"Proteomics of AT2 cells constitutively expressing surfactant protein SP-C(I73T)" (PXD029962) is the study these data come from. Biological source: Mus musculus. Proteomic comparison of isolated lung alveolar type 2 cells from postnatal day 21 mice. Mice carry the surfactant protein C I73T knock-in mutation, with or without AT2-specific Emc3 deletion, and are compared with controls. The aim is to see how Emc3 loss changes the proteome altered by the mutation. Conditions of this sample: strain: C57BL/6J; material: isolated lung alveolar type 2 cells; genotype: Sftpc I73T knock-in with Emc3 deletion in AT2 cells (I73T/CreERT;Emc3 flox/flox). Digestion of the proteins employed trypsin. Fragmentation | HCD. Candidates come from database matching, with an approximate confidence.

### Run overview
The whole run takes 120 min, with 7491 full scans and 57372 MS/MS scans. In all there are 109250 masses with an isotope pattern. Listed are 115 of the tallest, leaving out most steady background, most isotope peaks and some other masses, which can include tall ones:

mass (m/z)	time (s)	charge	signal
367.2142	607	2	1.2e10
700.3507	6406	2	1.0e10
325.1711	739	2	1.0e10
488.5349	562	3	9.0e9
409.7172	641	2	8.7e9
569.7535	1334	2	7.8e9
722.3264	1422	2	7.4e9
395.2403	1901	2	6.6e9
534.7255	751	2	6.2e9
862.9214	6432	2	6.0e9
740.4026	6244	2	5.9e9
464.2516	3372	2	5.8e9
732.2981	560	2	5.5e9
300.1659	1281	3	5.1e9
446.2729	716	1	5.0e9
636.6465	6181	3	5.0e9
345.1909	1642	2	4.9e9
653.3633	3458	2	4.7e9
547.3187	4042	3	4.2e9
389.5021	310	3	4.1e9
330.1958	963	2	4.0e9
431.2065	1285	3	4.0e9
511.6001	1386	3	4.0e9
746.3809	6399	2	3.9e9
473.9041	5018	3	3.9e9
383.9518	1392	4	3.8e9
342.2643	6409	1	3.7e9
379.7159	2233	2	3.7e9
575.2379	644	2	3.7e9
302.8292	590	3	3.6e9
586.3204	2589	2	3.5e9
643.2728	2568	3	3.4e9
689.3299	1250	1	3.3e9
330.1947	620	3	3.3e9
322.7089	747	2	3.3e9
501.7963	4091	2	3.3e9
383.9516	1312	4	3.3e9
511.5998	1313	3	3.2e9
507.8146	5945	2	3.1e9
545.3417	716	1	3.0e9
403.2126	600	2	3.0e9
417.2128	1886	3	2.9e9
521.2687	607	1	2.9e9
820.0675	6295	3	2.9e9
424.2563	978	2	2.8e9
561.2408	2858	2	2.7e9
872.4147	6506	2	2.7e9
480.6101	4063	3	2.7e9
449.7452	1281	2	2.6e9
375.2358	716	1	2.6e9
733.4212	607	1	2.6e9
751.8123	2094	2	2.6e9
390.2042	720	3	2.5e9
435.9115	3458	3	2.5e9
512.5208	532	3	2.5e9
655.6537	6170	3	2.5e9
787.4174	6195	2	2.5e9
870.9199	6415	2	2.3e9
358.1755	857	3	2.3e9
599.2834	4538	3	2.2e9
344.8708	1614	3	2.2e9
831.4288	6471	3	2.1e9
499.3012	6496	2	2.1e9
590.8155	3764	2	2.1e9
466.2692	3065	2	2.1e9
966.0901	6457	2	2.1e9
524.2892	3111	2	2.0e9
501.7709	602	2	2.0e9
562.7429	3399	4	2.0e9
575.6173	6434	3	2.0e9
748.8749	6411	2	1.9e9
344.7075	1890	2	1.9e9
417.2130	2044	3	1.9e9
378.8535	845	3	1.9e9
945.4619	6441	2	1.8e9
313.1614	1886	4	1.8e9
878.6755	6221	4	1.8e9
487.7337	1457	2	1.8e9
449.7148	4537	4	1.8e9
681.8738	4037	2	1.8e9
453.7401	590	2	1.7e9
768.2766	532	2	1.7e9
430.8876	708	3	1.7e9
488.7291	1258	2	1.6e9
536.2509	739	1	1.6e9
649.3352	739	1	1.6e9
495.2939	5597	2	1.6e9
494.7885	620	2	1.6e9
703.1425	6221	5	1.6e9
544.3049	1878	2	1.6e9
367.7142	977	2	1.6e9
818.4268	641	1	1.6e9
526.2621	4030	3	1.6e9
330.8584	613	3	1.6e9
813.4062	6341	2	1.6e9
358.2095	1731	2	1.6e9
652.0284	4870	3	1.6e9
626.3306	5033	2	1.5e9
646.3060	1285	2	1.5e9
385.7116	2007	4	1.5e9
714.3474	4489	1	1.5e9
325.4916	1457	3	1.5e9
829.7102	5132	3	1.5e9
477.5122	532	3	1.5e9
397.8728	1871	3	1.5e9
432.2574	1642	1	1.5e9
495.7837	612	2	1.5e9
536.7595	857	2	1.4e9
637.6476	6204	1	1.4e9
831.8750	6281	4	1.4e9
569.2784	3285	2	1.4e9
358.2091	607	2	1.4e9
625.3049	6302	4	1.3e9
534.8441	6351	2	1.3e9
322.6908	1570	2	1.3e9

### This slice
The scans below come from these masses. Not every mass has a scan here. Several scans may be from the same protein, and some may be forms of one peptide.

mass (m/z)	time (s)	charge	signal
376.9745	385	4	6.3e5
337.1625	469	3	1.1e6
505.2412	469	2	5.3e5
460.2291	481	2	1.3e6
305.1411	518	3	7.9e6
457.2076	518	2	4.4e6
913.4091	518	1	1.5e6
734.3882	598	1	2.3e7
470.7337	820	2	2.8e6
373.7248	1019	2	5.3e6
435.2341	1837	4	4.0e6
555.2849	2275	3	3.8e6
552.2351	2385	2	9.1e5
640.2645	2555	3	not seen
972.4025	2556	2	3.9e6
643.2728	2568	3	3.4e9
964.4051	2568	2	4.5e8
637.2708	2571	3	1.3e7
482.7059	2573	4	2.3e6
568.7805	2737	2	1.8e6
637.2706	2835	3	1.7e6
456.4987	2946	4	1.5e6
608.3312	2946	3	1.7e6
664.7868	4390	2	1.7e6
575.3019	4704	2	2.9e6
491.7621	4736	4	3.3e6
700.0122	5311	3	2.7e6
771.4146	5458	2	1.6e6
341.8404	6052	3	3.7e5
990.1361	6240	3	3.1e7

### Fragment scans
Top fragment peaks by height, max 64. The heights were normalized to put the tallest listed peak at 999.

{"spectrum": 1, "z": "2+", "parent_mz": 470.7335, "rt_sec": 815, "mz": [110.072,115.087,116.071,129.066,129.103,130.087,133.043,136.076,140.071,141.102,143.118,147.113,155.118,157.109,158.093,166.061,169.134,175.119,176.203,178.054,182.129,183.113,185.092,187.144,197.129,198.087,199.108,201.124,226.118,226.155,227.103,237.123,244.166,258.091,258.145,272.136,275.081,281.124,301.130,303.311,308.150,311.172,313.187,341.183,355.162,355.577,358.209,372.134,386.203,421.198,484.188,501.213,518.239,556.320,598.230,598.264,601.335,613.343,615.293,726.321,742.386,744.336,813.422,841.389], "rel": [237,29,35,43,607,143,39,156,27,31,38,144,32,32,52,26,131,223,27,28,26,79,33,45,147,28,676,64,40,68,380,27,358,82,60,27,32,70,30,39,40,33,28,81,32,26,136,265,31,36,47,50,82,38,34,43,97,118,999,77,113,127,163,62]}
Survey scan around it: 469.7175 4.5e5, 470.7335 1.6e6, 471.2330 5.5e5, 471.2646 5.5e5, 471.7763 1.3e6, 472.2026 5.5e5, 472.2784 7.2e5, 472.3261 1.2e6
Best hit: VPEPC[+57.0215]NPK
Confidence: 99%
From: Cornifin-A (Sprr1a, Q62266)
Peak labels:
147.113  y1 +K
244.166  y2 +P
358.209  y3 +N
518.239  y4 +C[+57.0215]
615.293  y5 +P
308.150  y5++
744.336  y6 +E
841.389  y7 +P
421.198  y7++
197.129  b2 +VP
129.103  y1-H2O
130.087  y1-NH3
226.155  y2-H2O
341.183  y3-NH3
501.213  y4-NH3
598.264  y5-NH3
726.321  y6-H2O
169.134  a2
372.134  internal PC[+57.0215]N
484.188  internal PEPC[+57.0215]
598.230  internal PEPC[+57.0215]N
133.043  imm C(cam)

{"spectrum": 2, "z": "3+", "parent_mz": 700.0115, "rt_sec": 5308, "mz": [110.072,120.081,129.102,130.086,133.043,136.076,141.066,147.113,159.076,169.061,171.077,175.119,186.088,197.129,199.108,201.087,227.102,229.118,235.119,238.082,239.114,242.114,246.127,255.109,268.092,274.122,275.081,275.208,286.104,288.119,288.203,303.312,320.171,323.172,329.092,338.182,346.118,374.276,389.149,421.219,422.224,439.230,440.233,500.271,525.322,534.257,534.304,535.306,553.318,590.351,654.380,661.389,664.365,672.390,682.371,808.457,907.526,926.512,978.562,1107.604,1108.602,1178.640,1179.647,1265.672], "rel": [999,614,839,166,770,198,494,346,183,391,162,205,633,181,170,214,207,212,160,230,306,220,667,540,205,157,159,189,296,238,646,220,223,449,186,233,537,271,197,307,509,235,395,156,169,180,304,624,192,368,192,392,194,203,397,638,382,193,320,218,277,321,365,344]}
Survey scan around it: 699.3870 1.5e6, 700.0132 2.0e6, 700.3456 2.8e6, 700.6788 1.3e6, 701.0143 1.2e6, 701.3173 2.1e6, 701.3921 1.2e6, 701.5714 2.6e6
Best hit: ANC[+57.0215]IDSTASAEAVFASEVKK
Confidence: 99%
From: rRNA 2'-O-methyltransferase fibrillarin (Fbl, P35550)
Peak labels:
147.113  y1 +K
275.208  y2 +K
374.276  y3 +V
590.351  y5 +SE
661.389  y6 +A
808.457  y7 +F
907.526  y8 +V
978.562  y9 +A
1107.604  y10 +E
1178.640  y11 +A
1265.672  y12 +S
186.088  b2 +AN
346.118  b3 +C[+57.0215]
129.102  y1-H2O
130.086  y1-NH3
169.061  b2-NH3
329.092  b3-NH3
288.119  internal SAE
389.149  internal C[+57.0215]ID
120.081  imm F
133.043  imm C(cam)
1108.602  y10 isotope
1179.647  y11 isotope

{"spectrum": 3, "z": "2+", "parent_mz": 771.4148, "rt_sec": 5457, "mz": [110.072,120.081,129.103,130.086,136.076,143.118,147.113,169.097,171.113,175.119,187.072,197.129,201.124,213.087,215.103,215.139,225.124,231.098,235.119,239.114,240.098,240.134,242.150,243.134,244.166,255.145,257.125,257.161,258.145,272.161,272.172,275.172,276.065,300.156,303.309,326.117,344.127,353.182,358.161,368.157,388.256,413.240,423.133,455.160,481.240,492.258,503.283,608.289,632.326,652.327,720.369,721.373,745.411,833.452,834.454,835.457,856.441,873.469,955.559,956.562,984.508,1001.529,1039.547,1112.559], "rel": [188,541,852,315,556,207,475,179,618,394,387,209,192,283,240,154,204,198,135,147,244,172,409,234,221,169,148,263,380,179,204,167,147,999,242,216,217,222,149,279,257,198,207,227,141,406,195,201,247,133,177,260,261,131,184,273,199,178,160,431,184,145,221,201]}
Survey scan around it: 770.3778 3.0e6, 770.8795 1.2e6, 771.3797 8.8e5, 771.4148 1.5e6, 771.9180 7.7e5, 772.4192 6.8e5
Best hit: IGELQQQIEDLQK
Confidence: 99%
From: Protein Hook homolog 1 (Hook1, Q8BIL5)
Peak labels:
147.113  y1 +K
275.172  y2 +Q
388.256  y3 +L
503.283  y4 +D
632.326  y5 +E
745.411  y6 +I
873.469  y7 +Q
1001.529  y8 +Q
171.113  b2 +IG
300.156  b3 +E
413.240  b4 +L
1039.547  b9
129.103  y1-H2O
130.086  y1-NH3
257.161  y2-H2O
258.145  y2-NH3
856.441  y7-NH3
984.508  y8-NH3
492.258  y8-H2O++
1112.559  y9-NH3
652.327  b6-NH3
143.118  a2
272.161  a3
358.161  internal IED

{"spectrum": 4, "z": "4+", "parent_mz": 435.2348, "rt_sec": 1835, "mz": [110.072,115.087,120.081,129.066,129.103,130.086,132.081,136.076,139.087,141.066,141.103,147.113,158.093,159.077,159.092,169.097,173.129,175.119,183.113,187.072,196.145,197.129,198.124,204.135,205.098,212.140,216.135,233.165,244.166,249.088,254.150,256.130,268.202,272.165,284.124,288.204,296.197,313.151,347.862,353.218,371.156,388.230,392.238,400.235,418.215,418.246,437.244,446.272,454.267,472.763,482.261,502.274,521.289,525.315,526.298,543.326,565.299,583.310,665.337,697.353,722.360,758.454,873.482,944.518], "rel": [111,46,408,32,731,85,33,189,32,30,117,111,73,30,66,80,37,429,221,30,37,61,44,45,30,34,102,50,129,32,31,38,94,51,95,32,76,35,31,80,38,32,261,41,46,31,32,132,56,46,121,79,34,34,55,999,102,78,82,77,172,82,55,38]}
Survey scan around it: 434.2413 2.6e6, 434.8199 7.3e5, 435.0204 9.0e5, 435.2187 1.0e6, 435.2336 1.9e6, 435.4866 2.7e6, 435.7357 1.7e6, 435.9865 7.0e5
Best hit: QHQMQLVDSIVRQR
Confidence: 65%
From: Nucleoprotein TPR (Tpr, F6ZDS4), if the peptide is right
Peak labels:
175.119  y1 +R
758.454  y6
873.482  y7 +D
437.244  y7++
543.326  y9++ +LV
158.093  y1-NH3
110.072  imm H

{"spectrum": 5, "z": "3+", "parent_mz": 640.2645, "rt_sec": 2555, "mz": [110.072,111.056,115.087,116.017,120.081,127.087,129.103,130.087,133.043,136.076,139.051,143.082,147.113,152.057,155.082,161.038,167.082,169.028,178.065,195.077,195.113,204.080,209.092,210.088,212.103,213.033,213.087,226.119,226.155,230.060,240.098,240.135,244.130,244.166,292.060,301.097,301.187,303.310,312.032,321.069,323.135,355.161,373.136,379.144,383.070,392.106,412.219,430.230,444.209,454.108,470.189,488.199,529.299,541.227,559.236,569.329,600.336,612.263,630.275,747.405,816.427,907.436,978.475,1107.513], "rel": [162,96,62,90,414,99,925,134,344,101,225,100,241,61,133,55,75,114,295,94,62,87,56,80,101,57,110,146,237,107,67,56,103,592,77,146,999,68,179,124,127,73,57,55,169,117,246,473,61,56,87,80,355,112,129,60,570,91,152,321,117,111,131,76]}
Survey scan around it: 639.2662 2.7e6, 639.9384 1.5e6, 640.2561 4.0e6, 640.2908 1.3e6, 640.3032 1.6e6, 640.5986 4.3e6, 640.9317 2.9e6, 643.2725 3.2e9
Best hit: C[+57.0215]C[+47.9847]AADDKEAC[+57.0215]FAVEGPK
Confidence: 90%
From: Albumin (ALB, P02769, Bos taurus), a common contaminant
Peak labels:
147.113  y1 +K
244.166  y2 +P
301.187  y3 +G
430.230  y4 +E
529.299  y5 +V
600.336  y6 +A
747.405  y7 +F
907.436  y8 +C[+57.0215]
978.475  y9 +A
1107.513  y10 +E
312.032  b2 +C[+57.0215]C[+47.9847]
383.070  b3 +A
454.108  b4 +A
129.103  y1-H2O
130.087  y1-NH3
226.155  y2-H2O
412.219  y4-H2O
133.043  a1
115.087  internal AA-CO
127.087  internal GP-CO
143.082  internal AA
155.082  internal GP
244.130  internal DK
373.136  internal AADD
379.144  internal AC[+57.0215]F
444.209  internal DKEA
488.199  internal DDKE
120.081  imm F

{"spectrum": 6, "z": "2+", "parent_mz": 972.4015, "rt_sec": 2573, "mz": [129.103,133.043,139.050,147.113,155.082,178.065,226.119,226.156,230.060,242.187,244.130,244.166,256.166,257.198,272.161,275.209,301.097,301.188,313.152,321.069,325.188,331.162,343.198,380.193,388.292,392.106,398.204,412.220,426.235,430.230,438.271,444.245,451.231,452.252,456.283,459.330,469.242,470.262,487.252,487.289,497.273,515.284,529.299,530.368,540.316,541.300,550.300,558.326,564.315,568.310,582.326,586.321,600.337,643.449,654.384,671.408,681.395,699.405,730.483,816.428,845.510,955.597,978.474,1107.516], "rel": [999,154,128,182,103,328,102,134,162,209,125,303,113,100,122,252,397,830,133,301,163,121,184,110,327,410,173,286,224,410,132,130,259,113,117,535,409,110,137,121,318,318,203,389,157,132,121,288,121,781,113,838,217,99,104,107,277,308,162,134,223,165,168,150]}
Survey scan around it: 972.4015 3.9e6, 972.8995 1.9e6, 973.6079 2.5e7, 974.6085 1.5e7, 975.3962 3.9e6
Best hit: no peptide assigned

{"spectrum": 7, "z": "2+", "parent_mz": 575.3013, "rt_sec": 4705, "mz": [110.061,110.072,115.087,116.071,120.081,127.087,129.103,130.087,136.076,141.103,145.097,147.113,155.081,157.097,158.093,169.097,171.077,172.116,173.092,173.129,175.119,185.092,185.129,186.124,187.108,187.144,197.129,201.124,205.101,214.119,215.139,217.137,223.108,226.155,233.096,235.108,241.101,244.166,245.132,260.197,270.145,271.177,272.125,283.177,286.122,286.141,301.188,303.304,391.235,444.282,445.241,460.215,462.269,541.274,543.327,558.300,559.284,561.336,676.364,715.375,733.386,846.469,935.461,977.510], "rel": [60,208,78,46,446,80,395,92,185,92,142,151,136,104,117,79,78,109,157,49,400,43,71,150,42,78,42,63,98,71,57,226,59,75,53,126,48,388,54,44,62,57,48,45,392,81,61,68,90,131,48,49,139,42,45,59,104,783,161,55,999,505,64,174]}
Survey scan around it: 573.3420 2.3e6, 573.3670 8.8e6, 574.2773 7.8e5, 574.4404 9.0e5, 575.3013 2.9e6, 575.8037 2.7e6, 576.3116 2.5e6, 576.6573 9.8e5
Best hit: ATMLGDVSSLR
Confidence: 99%
From: Centrosomal protein of 135 kDa (Cep135, Q6P5D4)
Peak labels:
175.119  y1 +R
462.269  y4 +SSL
561.336  y5 +V
676.364  y6 +D
733.386  y7 +G
846.469  y8 +L
977.510  y9 +M
173.092  b2 +AT
158.093  y1-NH3
271.177  y2-NH3
445.241  y4-NH3
543.327  y5-H2O
715.375  y7-H2O
155.081  b2-H2O
286.122  b3-H2O
145.097  a2
169.097  internal VS-H2O
173.129  internal SL-CO
187.108  internal VS
201.124  internal SL
205.101  internal TM-CO
217.137  internal ML-CO
233.096  internal TM
245.132  internal ML
272.125  internal GDV
286.141  internal LGD

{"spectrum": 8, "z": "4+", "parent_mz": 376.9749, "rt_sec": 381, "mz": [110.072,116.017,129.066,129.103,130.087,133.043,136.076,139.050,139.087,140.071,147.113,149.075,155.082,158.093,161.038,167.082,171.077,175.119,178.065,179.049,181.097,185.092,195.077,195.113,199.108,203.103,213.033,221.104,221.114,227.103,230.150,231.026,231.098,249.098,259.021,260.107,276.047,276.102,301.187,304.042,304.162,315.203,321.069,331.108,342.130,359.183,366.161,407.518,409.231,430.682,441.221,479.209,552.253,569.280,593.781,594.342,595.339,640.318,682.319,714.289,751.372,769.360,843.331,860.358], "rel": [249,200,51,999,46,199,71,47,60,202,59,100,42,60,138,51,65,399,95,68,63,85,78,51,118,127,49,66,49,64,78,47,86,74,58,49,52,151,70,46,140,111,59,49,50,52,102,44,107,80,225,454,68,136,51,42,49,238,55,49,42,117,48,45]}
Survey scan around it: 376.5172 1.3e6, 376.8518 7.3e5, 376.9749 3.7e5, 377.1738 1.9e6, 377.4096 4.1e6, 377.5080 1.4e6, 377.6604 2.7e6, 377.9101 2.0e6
Best hit: unknown

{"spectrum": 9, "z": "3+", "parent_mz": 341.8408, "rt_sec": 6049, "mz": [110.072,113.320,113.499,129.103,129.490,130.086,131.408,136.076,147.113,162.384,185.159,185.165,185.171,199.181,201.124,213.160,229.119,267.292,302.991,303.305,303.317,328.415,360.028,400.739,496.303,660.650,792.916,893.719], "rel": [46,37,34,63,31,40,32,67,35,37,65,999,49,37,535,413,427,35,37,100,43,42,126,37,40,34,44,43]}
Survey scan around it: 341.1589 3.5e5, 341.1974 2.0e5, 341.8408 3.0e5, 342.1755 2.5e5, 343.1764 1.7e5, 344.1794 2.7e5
Best hit: no confident match

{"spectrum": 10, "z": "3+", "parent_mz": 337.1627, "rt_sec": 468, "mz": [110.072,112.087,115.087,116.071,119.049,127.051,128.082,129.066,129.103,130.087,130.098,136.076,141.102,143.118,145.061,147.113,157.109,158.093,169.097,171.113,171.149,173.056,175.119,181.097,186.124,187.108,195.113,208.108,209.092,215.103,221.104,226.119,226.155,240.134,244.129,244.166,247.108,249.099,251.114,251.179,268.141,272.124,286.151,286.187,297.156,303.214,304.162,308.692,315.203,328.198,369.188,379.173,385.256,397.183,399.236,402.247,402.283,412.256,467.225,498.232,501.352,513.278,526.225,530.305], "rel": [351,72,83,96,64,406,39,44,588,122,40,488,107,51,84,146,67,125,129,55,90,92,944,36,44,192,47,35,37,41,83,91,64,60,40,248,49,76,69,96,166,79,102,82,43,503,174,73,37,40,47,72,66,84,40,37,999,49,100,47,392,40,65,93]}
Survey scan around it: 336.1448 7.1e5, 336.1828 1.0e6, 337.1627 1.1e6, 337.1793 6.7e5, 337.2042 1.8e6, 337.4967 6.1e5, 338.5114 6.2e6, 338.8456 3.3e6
Best hit: QREEYER
Confidence: 90%
From: Nucleoprotein TPR (Tpr, F6ZDS4)
Peak labels:
175.119  y1 +R
304.162  y2 +E
467.225  y3 +Y
272.124  b4++
157.109  y1-H2O
158.093  y1-NH3
286.151  y2-H2O
268.141  b2-NH3
397.183  b3-NH3
526.225  b4-NH3
112.087  imm R-NH3
136.076  imm Y

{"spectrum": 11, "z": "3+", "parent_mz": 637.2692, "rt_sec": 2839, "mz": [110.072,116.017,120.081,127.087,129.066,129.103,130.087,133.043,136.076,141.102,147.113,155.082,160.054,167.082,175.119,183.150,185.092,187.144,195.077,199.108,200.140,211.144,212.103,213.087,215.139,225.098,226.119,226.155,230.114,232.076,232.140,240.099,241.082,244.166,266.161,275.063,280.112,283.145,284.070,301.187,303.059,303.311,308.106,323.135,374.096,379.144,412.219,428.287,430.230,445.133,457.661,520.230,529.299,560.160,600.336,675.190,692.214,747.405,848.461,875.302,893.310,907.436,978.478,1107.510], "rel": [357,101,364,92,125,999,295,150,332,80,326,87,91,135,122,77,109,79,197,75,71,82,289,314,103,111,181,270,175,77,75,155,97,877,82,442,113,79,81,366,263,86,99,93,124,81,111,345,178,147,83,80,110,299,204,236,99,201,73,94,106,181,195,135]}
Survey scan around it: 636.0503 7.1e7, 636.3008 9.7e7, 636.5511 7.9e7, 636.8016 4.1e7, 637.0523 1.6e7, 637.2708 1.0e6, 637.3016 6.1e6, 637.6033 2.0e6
Relative to scan 5, this peptide measures about 8.99 Da lighter. Recurring here: that scan's y3, y4, y5, y6, y7, y8, y9 and y10.
Best hit: C[+57.0215]C[+57.0215]AAD[-18.0106]DKEAC[+57.0215]FAVEGPK
Confidence: 50%
Runners-up: C[+57.0215]C[+57.0215]AADD[-18.0106]KEAC[+57.0215]FAVEGPK (confidence 15%)
Localization is not certain.
From: Albumin (ALB, P02769, Bos taurus), a common contaminant, if the peptide is right
Peak labels (first sequence):
147.113  y1 +K
244.166  y2 +P
301.187  y3 +G
430.230  y4 +E
529.299  y5 +V
600.336  y6 +A
747.405  y7 +F
907.436  y8 +C[+57.0215]
978.478  y9 +A
1107.510  y10 +E
560.160  b5
675.190  b6 +D
129.103  y1-H2O
130.087  y1-NH3
226.155  y2-H2O
412.219  y4-H2O
303.059  b2-H2O
374.096  b3-H2O
445.133  b4-H2O
457.661  b8-H2O++
133.043  a1
127.087  internal GP-CO
155.082  internal GP
232.076  internal C[+57.0215]A
240.099  internal AAD[-18.0106]
280.112  internal C[+57.0215]F-CO
308.106  internal C[+57.0215]F
379.144  internal AC[+57.0215]F
120.081  imm F

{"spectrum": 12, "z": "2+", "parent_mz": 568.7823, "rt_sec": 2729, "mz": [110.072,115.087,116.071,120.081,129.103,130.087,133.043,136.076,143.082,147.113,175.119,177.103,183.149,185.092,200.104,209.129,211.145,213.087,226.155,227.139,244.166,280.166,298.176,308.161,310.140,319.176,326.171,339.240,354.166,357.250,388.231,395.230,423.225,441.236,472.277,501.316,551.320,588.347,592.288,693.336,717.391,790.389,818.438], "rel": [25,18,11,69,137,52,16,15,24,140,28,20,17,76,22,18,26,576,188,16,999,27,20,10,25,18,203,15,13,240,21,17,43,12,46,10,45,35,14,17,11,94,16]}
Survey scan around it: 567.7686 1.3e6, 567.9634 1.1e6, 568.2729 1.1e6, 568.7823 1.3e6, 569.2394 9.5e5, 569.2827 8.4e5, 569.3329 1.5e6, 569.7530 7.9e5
Best hit: AAGFPTASVC[+57.0215]R
Confidence: 90%
From: Hydroxylysine kinase (Hykk, Q5U5V2)
Peak labels:
175.119  y1 +R
592.288  y5
693.336  y6 +T
790.389  y7 +P
143.082  b2 +AA
200.104  b3 +G
115.087  a2
120.081  imm F
133.043  imm C(cam)

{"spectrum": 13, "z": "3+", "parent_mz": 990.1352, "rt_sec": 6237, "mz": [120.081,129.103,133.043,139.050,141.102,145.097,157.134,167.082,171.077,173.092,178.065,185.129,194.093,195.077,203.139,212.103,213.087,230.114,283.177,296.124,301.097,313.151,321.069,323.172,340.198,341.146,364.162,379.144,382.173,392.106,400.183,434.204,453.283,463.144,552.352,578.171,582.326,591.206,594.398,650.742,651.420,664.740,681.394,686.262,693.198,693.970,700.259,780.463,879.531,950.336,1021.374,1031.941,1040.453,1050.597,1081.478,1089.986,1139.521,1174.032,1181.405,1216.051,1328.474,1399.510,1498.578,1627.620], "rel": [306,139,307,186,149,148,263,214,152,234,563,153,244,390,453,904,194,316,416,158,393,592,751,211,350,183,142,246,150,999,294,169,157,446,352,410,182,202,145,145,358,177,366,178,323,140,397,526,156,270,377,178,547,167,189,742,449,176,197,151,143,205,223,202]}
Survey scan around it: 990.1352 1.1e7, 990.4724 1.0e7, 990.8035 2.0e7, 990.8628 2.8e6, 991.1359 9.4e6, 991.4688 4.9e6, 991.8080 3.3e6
Best hit: C[+57.0215]C[+57.0215]AADDKEAC[+57.0215]FAVEGPK[+57.0215]LVVSTQTALA
Confidence: 70%
From: Albumin (ALB, P02769, Bos taurus), a common contaminant, if the peptide is right
Peak labels:
203.139  y2 +LA
321.069  b2 +C[+57.0215]C[+57.0215]
392.106  b3 +A
463.144  b4 +A
578.171  b5 +D
693.198  b6 +D
950.336  b8 +KE
1021.374  b9 +A
1181.405  b10 +C[+57.0215]
591.206  b10++
1328.474  b11 +F
664.740  b11++
1399.510  b12 +A
700.259  b12++
1498.578  b13 +V
1627.620  b14 +E
1040.453  b18++
1089.986  b19++ +V
1139.521  b20++ +V
185.129  y2-H2O
1031.941  b18-NH3++
1081.478  b19-NH3++
1174.032  b21-H2O++
133.043  a1
145.097  internal TA-CO
173.092  internal TA
212.103  internal TQ-H2O
230.114  internal TQ
283.177  internal PK[+57.0215]
340.198  internal GPK[+57.0215]
379.144  internal AC[+57.0215]F
453.283  internal GPK[+57.0215]L
594.398  internal PK[+57.0215]LVV
120.081  imm F

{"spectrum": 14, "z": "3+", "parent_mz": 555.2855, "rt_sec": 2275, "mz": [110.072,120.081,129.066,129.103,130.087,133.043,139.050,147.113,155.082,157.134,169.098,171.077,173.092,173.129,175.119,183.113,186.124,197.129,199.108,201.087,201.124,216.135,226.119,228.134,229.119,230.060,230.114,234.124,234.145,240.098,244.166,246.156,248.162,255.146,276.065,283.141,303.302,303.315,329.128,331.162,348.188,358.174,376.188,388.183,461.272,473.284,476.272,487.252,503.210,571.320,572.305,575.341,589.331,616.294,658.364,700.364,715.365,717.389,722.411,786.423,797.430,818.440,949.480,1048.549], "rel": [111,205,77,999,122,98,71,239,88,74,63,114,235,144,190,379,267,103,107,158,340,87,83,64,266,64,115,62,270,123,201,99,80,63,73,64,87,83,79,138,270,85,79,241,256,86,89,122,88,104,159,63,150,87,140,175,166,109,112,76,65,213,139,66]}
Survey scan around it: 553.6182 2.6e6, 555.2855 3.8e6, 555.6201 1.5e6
Best hit: LDSGKDVMTQQLNSK
Confidence: 99%
From: Centrosomal protein of 135 kDa (Cep135, Q6P5D4)
Peak labels:
147.113  y1 +K
234.145  y2 +S
348.188  y3 +N
461.272  y4 +L
589.331  y5 +Q
717.389  y6 +Q
818.440  y7 +T
949.480  y8 +M
1048.549  y9 +V
229.119  b2 +LD
616.294  b6
715.365  b7 +V
129.103  y1-H2O
130.087  y1-NH3
216.135  y2-H2O
331.162  y3-NH3
571.320  y5-H2O
572.305  y5-NH3
700.364  y6-NH3
201.124  a2
358.174  internal TQQ
388.183  internal DSGK

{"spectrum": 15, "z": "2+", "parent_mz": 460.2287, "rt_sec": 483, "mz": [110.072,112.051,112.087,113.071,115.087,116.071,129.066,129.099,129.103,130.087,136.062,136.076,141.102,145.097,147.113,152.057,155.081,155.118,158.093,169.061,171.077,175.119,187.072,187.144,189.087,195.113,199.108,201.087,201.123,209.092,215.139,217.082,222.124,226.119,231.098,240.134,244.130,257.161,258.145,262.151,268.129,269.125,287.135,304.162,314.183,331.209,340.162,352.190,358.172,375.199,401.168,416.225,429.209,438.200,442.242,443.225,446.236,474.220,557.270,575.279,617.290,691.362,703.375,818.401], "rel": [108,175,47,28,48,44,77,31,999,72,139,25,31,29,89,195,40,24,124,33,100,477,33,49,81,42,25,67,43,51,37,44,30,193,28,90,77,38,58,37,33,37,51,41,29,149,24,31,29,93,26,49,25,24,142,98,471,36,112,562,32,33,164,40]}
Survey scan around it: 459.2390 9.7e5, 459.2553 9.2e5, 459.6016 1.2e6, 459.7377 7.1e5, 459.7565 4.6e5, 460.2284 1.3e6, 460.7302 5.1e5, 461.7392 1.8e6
Best hit: TDKEAAER
Confidence: 99%
From: Regulation of nuclear pre-mRNA domain-containing protein 1B (Rprd1b, Q9CSU0)
Peak labels:
175.119  y1 +R
304.162  y2 +E
375.199  y3 +A
446.236  y4 +A
575.279  y5 +E
703.375  y6 +K
352.190  y6++
818.401  y7 +D
217.082  b2 +TD
474.220  b4 +KE
158.093  y1-NH3
287.135  y2-NH3
358.172  y3-NH3
429.209  y4-NH3
557.270  y5-H2O
189.087  a2
401.168  internal EAAE
112.087  imm R-NH3

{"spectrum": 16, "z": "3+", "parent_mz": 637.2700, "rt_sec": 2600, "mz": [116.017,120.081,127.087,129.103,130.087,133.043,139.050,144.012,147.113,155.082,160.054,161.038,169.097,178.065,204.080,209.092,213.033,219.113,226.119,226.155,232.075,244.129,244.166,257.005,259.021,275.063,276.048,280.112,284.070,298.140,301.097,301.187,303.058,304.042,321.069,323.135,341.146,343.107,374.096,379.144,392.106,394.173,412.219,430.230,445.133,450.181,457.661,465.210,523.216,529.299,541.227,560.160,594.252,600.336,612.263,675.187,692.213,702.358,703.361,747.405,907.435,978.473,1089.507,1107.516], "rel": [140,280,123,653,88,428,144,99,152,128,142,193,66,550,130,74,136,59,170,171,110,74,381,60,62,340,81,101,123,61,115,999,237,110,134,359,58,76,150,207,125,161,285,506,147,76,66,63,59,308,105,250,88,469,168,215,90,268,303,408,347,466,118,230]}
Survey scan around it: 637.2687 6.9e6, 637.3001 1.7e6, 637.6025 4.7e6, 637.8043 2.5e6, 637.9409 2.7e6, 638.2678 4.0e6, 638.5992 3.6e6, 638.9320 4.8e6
Relative to scan 5, the neutral mass is about 8.98 Da lighter. The peaks in common include that scan's y3, y4, y5, y6, y7, y8, y9 and y10.
Best hit: C[+57.0215]C[+57.0215]AAD[-18.0106]DKEAC[+57.0215]FAVEGPK
Confidence: 65%
Runners-up: C[+57.0215]C[+57.0215]AADD[-18.0106]KEAC[+57.0215]FAVEGPK (confidence 15%)
Localization is not certain.
From: Albumin (ALB, P02769, Bos taurus), a common contaminant, if the peptide is right
Peak labels (first sequence):
147.113  y1 +K
244.166  y2 +P
301.187  y3 +G
430.230  y4 +E
529.299  y5 +V
600.336  y6 +A
747.405  y7 +F
907.435  y8 +C[+57.0215]
978.473  y9 +A
1107.516  y10 +E
321.069  b2 +C[+57.0215]C[+57.0215]
392.106  b3 +A
560.160  b5 +AD[-18.0106]
675.187  b6 +D
129.103  y1-H2O
130.087  y1-NH3
226.155  y2-H2O
412.219  y4-H2O
1089.507  y10-H2O
303.058  b2-H2O
374.096  b3-H2O
445.133  b4-H2O
457.661  b8-H2O++
133.043  a1
127.087  internal GP-CO
155.082  internal GP
204.080  internal C[+57.0215]A-CO
219.113  internal FA
232.075  internal C[+57.0215]A
244.129  internal DK
341.146  internal D[-18.0106]DK
379.144  internal AC[+57.0215]F
450.181  internal AC[+57.0215]FA
120.081  imm F

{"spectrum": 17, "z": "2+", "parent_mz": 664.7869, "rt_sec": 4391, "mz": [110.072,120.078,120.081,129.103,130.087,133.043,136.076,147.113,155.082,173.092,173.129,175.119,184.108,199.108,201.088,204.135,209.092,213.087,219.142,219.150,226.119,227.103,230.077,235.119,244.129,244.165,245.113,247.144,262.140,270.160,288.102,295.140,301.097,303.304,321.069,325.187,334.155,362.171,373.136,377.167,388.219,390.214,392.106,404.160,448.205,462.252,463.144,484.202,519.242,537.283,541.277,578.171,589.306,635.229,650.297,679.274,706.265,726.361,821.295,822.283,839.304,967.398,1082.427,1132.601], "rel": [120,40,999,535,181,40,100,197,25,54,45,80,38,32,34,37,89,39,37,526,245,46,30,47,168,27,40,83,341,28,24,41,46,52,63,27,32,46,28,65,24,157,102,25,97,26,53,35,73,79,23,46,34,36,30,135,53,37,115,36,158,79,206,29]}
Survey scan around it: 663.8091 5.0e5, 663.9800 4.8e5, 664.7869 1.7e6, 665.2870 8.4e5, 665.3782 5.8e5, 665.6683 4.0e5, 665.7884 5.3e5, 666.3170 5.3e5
Best hit: FVDKC[+57.0215]C[+57.0215]AADDK
Confidence: 99%
From: Albumin (ALB, P02769, Bos taurus), a common contaminant
Peak labels:
147.113  y1 +K
262.140  y2 +D
377.167  y3 +D
448.205  y4 +A
519.242  y5 +A
679.274  y6 +C[+57.0215]
839.304  y7 +C[+57.0215]
967.398  y8 +K
484.202  y8++
1082.427  y9 +D
247.144  b2 +FV
362.171  b3 +D
650.297  b5 +KC[+57.0215]
129.103  y1-H2O
130.087  y1-NH3
244.129  y2-H2O
245.113  y2-NH3
821.295  y7-H2O
822.283  y7-NH3
219.150  a2
321.069  internal C[+57.0215]C[+57.0215]
373.136  internal AADD
392.106  internal C[+57.0215]C[+57.0215]A
404.160  internal DKC[+57.0215]
463.144  internal C[+57.0215]C[+57.0215]AA
120.081  imm F
133.043  imm C(cam)

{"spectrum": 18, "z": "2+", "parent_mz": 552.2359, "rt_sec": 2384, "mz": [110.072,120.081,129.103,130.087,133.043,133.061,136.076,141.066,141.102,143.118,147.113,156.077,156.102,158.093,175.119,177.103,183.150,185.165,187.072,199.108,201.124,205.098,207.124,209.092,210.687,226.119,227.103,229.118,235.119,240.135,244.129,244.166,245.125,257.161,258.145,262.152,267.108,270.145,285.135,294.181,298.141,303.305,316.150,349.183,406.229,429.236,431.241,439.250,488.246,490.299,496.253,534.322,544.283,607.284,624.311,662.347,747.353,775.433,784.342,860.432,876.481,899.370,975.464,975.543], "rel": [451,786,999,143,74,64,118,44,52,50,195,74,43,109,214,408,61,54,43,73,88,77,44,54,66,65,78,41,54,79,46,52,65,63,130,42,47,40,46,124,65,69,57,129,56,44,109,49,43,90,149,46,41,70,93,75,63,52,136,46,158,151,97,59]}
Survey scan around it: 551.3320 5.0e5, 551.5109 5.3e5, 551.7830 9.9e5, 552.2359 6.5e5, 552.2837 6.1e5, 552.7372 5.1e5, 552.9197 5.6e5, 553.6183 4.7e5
Best hit: GFDC[+57.0215]QFSSR
Confidence: 99%
From: Alpha-mannosidase 2 (Man2a1, P27046)
Peak labels:
175.119  y1 +R
262.152  y2 +S
349.183  y3 +S
496.253  y4 +F
624.311  y5 +Q
784.342  y6 +C[+57.0215]
899.370  y7 +D
205.098  b2 +GF
158.093  y1-NH3
245.125  y2-NH3
607.284  y5-NH3
177.103  a2
120.081  imm F
133.043  imm C(cam)

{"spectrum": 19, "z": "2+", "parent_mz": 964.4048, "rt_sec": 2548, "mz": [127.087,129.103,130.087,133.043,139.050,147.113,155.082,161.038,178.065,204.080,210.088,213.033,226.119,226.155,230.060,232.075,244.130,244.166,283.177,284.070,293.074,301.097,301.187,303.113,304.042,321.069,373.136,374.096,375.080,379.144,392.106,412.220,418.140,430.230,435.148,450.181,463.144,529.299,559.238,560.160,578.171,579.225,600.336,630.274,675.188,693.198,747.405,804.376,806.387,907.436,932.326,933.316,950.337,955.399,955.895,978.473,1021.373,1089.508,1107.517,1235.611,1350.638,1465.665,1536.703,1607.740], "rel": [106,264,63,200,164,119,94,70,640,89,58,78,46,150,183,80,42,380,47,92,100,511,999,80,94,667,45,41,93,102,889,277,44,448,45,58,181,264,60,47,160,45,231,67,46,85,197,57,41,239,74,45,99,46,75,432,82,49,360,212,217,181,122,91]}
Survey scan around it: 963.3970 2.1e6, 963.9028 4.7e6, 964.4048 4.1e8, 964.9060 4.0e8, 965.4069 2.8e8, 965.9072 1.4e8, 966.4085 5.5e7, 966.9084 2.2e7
Against scan 5, this peptide measures about 9.02 Da heavier. Shared peaks include that scan's y3, y4, y5, y6, y7, y8, y9 and y10.
Best hit: C[+57.0215]C[+57.0215]AADDKEAC[+57.0215]FAVEGPK
Confidence: 99%
From: Albumin (ALB, P02769, Bos taurus), a common contaminant
Peak labels:
147.113  y1 +K
244.166  y2 +P
301.187  y3 +G
430.230  y4 +E
529.299  y5 +V
600.336  y6 +A
747.405  y7 +F
907.436  y8 +C[+57.0215]
978.473  y9 +A
1107.517  y10 +E
1235.611  y11 +K
1350.638  y12 +D
1465.665  y13 +D
1536.703  y14 +A
1607.740  y15 +A
804.376  y15++
321.069  b2 +C[+57.0215]C[+57.0215]
392.106  b3 +A
463.144  b4 +A
578.171  b5 +D
693.198  b6 +D
950.337  b8 +KE
1021.373  b9 +A
129.103  y1-H2O
130.087  y1-NH3
226.155  y2-H2O
283.177  y3-H2O
412.220  y4-H2O
1089.508  y10-H2O
374.096  b3-H2O
560.160  b5-H2O
675.188  b6-H2O
932.326  b8-H2O
933.316  b8-NH3
133.043  a1
293.074  a2
435.148  a4
955.399  precursor-H2O++
955.895  precursor-NH3++
127.087  internal GP-CO
155.082  internal GP
204.080  internal C[+57.0215]A-CO
232.075  internal C[+57.0215]A
244.130  internal DK
303.113  internal C[+57.0215]AA
373.136  internal AADD
379.144  internal AC[+57.0215]F
418.140  internal C[+57.0215]AAD
450.181  internal AC[+57.0215]FA

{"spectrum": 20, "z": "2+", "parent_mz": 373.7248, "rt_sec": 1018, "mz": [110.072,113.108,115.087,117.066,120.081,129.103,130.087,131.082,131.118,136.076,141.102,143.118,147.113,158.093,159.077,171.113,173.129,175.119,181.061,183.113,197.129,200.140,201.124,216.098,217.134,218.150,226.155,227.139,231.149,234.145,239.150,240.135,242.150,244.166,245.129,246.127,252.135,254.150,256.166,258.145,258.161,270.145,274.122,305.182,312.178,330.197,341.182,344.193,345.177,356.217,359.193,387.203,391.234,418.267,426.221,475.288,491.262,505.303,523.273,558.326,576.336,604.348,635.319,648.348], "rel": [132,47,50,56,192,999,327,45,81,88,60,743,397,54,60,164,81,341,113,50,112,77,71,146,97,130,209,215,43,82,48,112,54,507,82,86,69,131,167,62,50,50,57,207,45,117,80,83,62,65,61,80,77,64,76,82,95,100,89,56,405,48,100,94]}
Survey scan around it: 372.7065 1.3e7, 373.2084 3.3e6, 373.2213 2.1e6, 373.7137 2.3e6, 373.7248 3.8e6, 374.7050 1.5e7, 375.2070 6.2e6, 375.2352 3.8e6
Best hit: AVASLSAK
Confidence: 98%
From: Nucleoprotein TPR (Tpr, F6ZDS4)
Peak labels:
147.113  y1 +K
218.150  y2 +A
305.182  y3 +S
418.267  y4 +L
505.303  y5 +S
576.336  y6 +A
171.113  b2 +AV
242.150  b3 +A
129.103  y1-H2O
130.087  y1-NH3
200.140  y2-H2O
201.124  y2-NH3
558.326  y6-H2O
143.118  a2
240.135  internal VAS-H2O
258.145  internal VAS
359.193  internal ASLS

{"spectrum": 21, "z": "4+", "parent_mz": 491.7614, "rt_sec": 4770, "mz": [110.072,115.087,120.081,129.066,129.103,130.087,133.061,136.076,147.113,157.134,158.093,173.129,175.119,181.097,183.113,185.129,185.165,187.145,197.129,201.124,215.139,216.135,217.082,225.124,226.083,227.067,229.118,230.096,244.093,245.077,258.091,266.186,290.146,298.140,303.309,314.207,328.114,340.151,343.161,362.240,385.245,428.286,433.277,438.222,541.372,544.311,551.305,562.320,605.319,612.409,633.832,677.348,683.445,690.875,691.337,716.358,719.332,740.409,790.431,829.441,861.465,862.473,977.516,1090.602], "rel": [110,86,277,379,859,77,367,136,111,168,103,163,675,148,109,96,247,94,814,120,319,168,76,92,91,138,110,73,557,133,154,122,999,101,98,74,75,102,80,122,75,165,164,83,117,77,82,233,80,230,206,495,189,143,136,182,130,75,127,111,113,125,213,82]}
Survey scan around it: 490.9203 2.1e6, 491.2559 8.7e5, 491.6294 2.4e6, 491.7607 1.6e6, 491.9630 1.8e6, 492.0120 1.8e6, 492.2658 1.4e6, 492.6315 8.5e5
Best hit: EIDQVIGSHRLPTLDDR
Confidence: 90%
From: Cytochrome P450 2B10 (Cyp2b10, P12791) (or a close relative)
Peak labels:
175.119  y1 +R
290.146  y2 +D
716.358  y6
829.441  y7 +L
605.319  y10++ +SHR
633.832  y11++ +G
158.093  y1-NH3
225.124  b2-H2O
340.151  b3-H2O
215.139  a2
343.161  internal DQV
438.222  internal GSHR
110.072  imm H

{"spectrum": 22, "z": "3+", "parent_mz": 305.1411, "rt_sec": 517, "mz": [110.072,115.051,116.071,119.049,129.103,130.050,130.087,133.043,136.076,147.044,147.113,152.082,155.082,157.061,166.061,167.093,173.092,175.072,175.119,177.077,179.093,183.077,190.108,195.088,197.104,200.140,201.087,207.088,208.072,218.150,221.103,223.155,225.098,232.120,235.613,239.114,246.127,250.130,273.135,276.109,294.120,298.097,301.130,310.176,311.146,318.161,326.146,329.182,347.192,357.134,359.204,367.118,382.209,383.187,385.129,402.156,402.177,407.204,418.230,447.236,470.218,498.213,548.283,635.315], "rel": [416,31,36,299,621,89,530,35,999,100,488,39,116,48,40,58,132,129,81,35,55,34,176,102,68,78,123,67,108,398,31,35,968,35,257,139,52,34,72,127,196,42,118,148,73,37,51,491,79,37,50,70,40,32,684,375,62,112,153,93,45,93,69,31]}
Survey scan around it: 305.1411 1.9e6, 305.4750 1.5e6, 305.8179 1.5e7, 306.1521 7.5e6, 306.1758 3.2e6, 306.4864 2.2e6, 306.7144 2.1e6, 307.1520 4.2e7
Best hit: YDSTHYK
Confidence: 99%
From: Aldo-keto reductase family 1 member A1 (Akr1a1, Q9JII6)
Peak labels:
147.113  y1 +K
310.176  y2 +Y
447.236  y3 +H
548.283  y4 +T
635.315  y5 +S
318.161  y5++
129.103  y1-H2O
130.087  y1-NH3
326.146  internal STH
402.177  internal THY
110.072  imm H
136.076  imm Y

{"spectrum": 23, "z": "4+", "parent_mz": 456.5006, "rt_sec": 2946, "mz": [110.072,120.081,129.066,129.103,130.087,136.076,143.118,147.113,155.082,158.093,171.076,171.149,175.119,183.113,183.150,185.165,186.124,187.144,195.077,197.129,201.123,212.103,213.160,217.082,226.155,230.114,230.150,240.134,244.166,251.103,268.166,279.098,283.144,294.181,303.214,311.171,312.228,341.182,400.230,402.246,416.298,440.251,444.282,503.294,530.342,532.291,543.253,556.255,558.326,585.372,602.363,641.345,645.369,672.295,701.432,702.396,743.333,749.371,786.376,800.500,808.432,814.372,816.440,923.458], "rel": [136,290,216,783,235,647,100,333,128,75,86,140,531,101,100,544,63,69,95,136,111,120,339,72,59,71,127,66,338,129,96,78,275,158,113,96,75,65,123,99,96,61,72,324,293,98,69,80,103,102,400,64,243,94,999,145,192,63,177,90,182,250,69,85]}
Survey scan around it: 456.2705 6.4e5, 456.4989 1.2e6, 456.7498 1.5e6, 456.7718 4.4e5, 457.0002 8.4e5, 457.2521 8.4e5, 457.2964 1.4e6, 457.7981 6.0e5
Best hit: TKVTQLQTDYDNLKR
Confidence: 99%
From: Centrosomal protein of 135 kDa (Cep135, Q6P5D4)
Peak labels:
175.119  y1 +R
303.214  y2 +K
416.298  y3 +L
530.342  y4 +N
645.369  y5 +D
808.432  y6 +Y
923.458  y7 +D
230.150  b2 +TK
558.326  b5 +VTQ
158.093  y1-NH3
136.076  imm Y

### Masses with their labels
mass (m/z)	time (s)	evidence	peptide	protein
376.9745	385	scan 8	unknown	-
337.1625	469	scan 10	QREEYER	Tpr
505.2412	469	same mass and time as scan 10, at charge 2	QREEYER	Tpr
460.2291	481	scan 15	TDKEAAER	Rprd1b
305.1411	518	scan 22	YDSTHYK	Akr1a1
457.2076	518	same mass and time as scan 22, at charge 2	YDSTHYK	Akr1a1
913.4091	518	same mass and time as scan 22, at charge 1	YDSTHYK	Akr1a1
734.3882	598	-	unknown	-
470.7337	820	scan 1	VPEPC[+57.0215]NPK	Sprr1a
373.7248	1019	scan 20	AVASLSAK	Tpr
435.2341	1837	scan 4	QHQMQLVDSIVRQR (uncertain)	Tpr, if the peptide is right
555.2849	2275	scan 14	LDSGKDVMTQQLNSK	Cep135
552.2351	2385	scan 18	GFDC[+57.0215]QFSSR	Man2a1
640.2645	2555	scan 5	C[+57.0215]C[+47.9847]AADDKEAC[+57.0215]FAVEGPK	ALB of Bos taurus, a contaminant
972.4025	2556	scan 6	unknown	-
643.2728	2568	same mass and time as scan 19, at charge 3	C[+57.0215]C[+57.0215]AADDKEAC[+57.0215]FAVEGPK	ALB of Bos taurus, a contaminant
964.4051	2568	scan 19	C[+57.0215]C[+57.0215]AADDKEAC[+57.0215]FAVEGPK	ALB of Bos taurus, a contaminant
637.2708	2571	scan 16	C[+57.0215]C[+57.0215]AAD[-18.0106]DKEAC[+57.0215]FAVEGPK (uncertain)	ALB of Bos taurus, a contaminant, if the peptide is right
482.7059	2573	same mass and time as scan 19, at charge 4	C[+57.0215]C[+57.0215]AADDKEAC[+57.0215]FAVEGPK	ALB of Bos taurus, a contaminant
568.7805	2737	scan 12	AAGFPTASVC[+57.0215]R	Hykk
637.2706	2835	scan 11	C[+57.0215]C[+57.0215]AAD[-18.0106]DKEAC[+57.0215]FAVEGPK (uncertain)	ALB of Bos taurus, a contaminant, if the peptide is right
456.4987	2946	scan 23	TKVTQLQTDYDNLKR	Cep135
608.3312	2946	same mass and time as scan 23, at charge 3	TKVTQLQTDYDNLKR	Cep135
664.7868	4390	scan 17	FVDKC[+57.0215]C[+57.0215]AADDK	ALB of Bos taurus, a contaminant
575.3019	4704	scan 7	ATMLGDVSSLR	Cep135
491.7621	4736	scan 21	EIDQVIGSHRLPTLDDR	Cyp2b10 (or a close relative)
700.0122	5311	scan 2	ANC[+57.0215]IDSTASAEAVFASEVKK	Fbl
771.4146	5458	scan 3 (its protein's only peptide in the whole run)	IGELQQQIEDLQK	Hook1 (rests on one peptide)
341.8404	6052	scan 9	unknown	-
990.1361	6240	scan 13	C[+57.0215]C[+57.0215]AADDKEAC[+57.0215]FAVEGPK[+57.0215]LVVSTQTALA (uncertain)	ALB of Bos taurus, a contaminant, if the peptide is right

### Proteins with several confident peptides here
- Scans 5, 17 and 19: 2 peptides of Albumin (ALB, P02769, Bos taurus), a common contaminant. These scans cover residues 577-597 of its 607 residues. Scans 11, 13 and 16 may belong here too.
- Scans 7, 14 and 23: 3 peptides of Centrosomal protein of 135 kDa (Cep135, Q6P5D4). These scans cover residues 968-978, 984-998 and 1084-1098 of its 1140 residues.
- Scans 10 and 20: 2 peptides of Nucleoprotein TPR (Tpr, F6ZDS4). These scans cover residues 514-520 and 524-531 of its 2431 residues. Scan 4 may belong here too.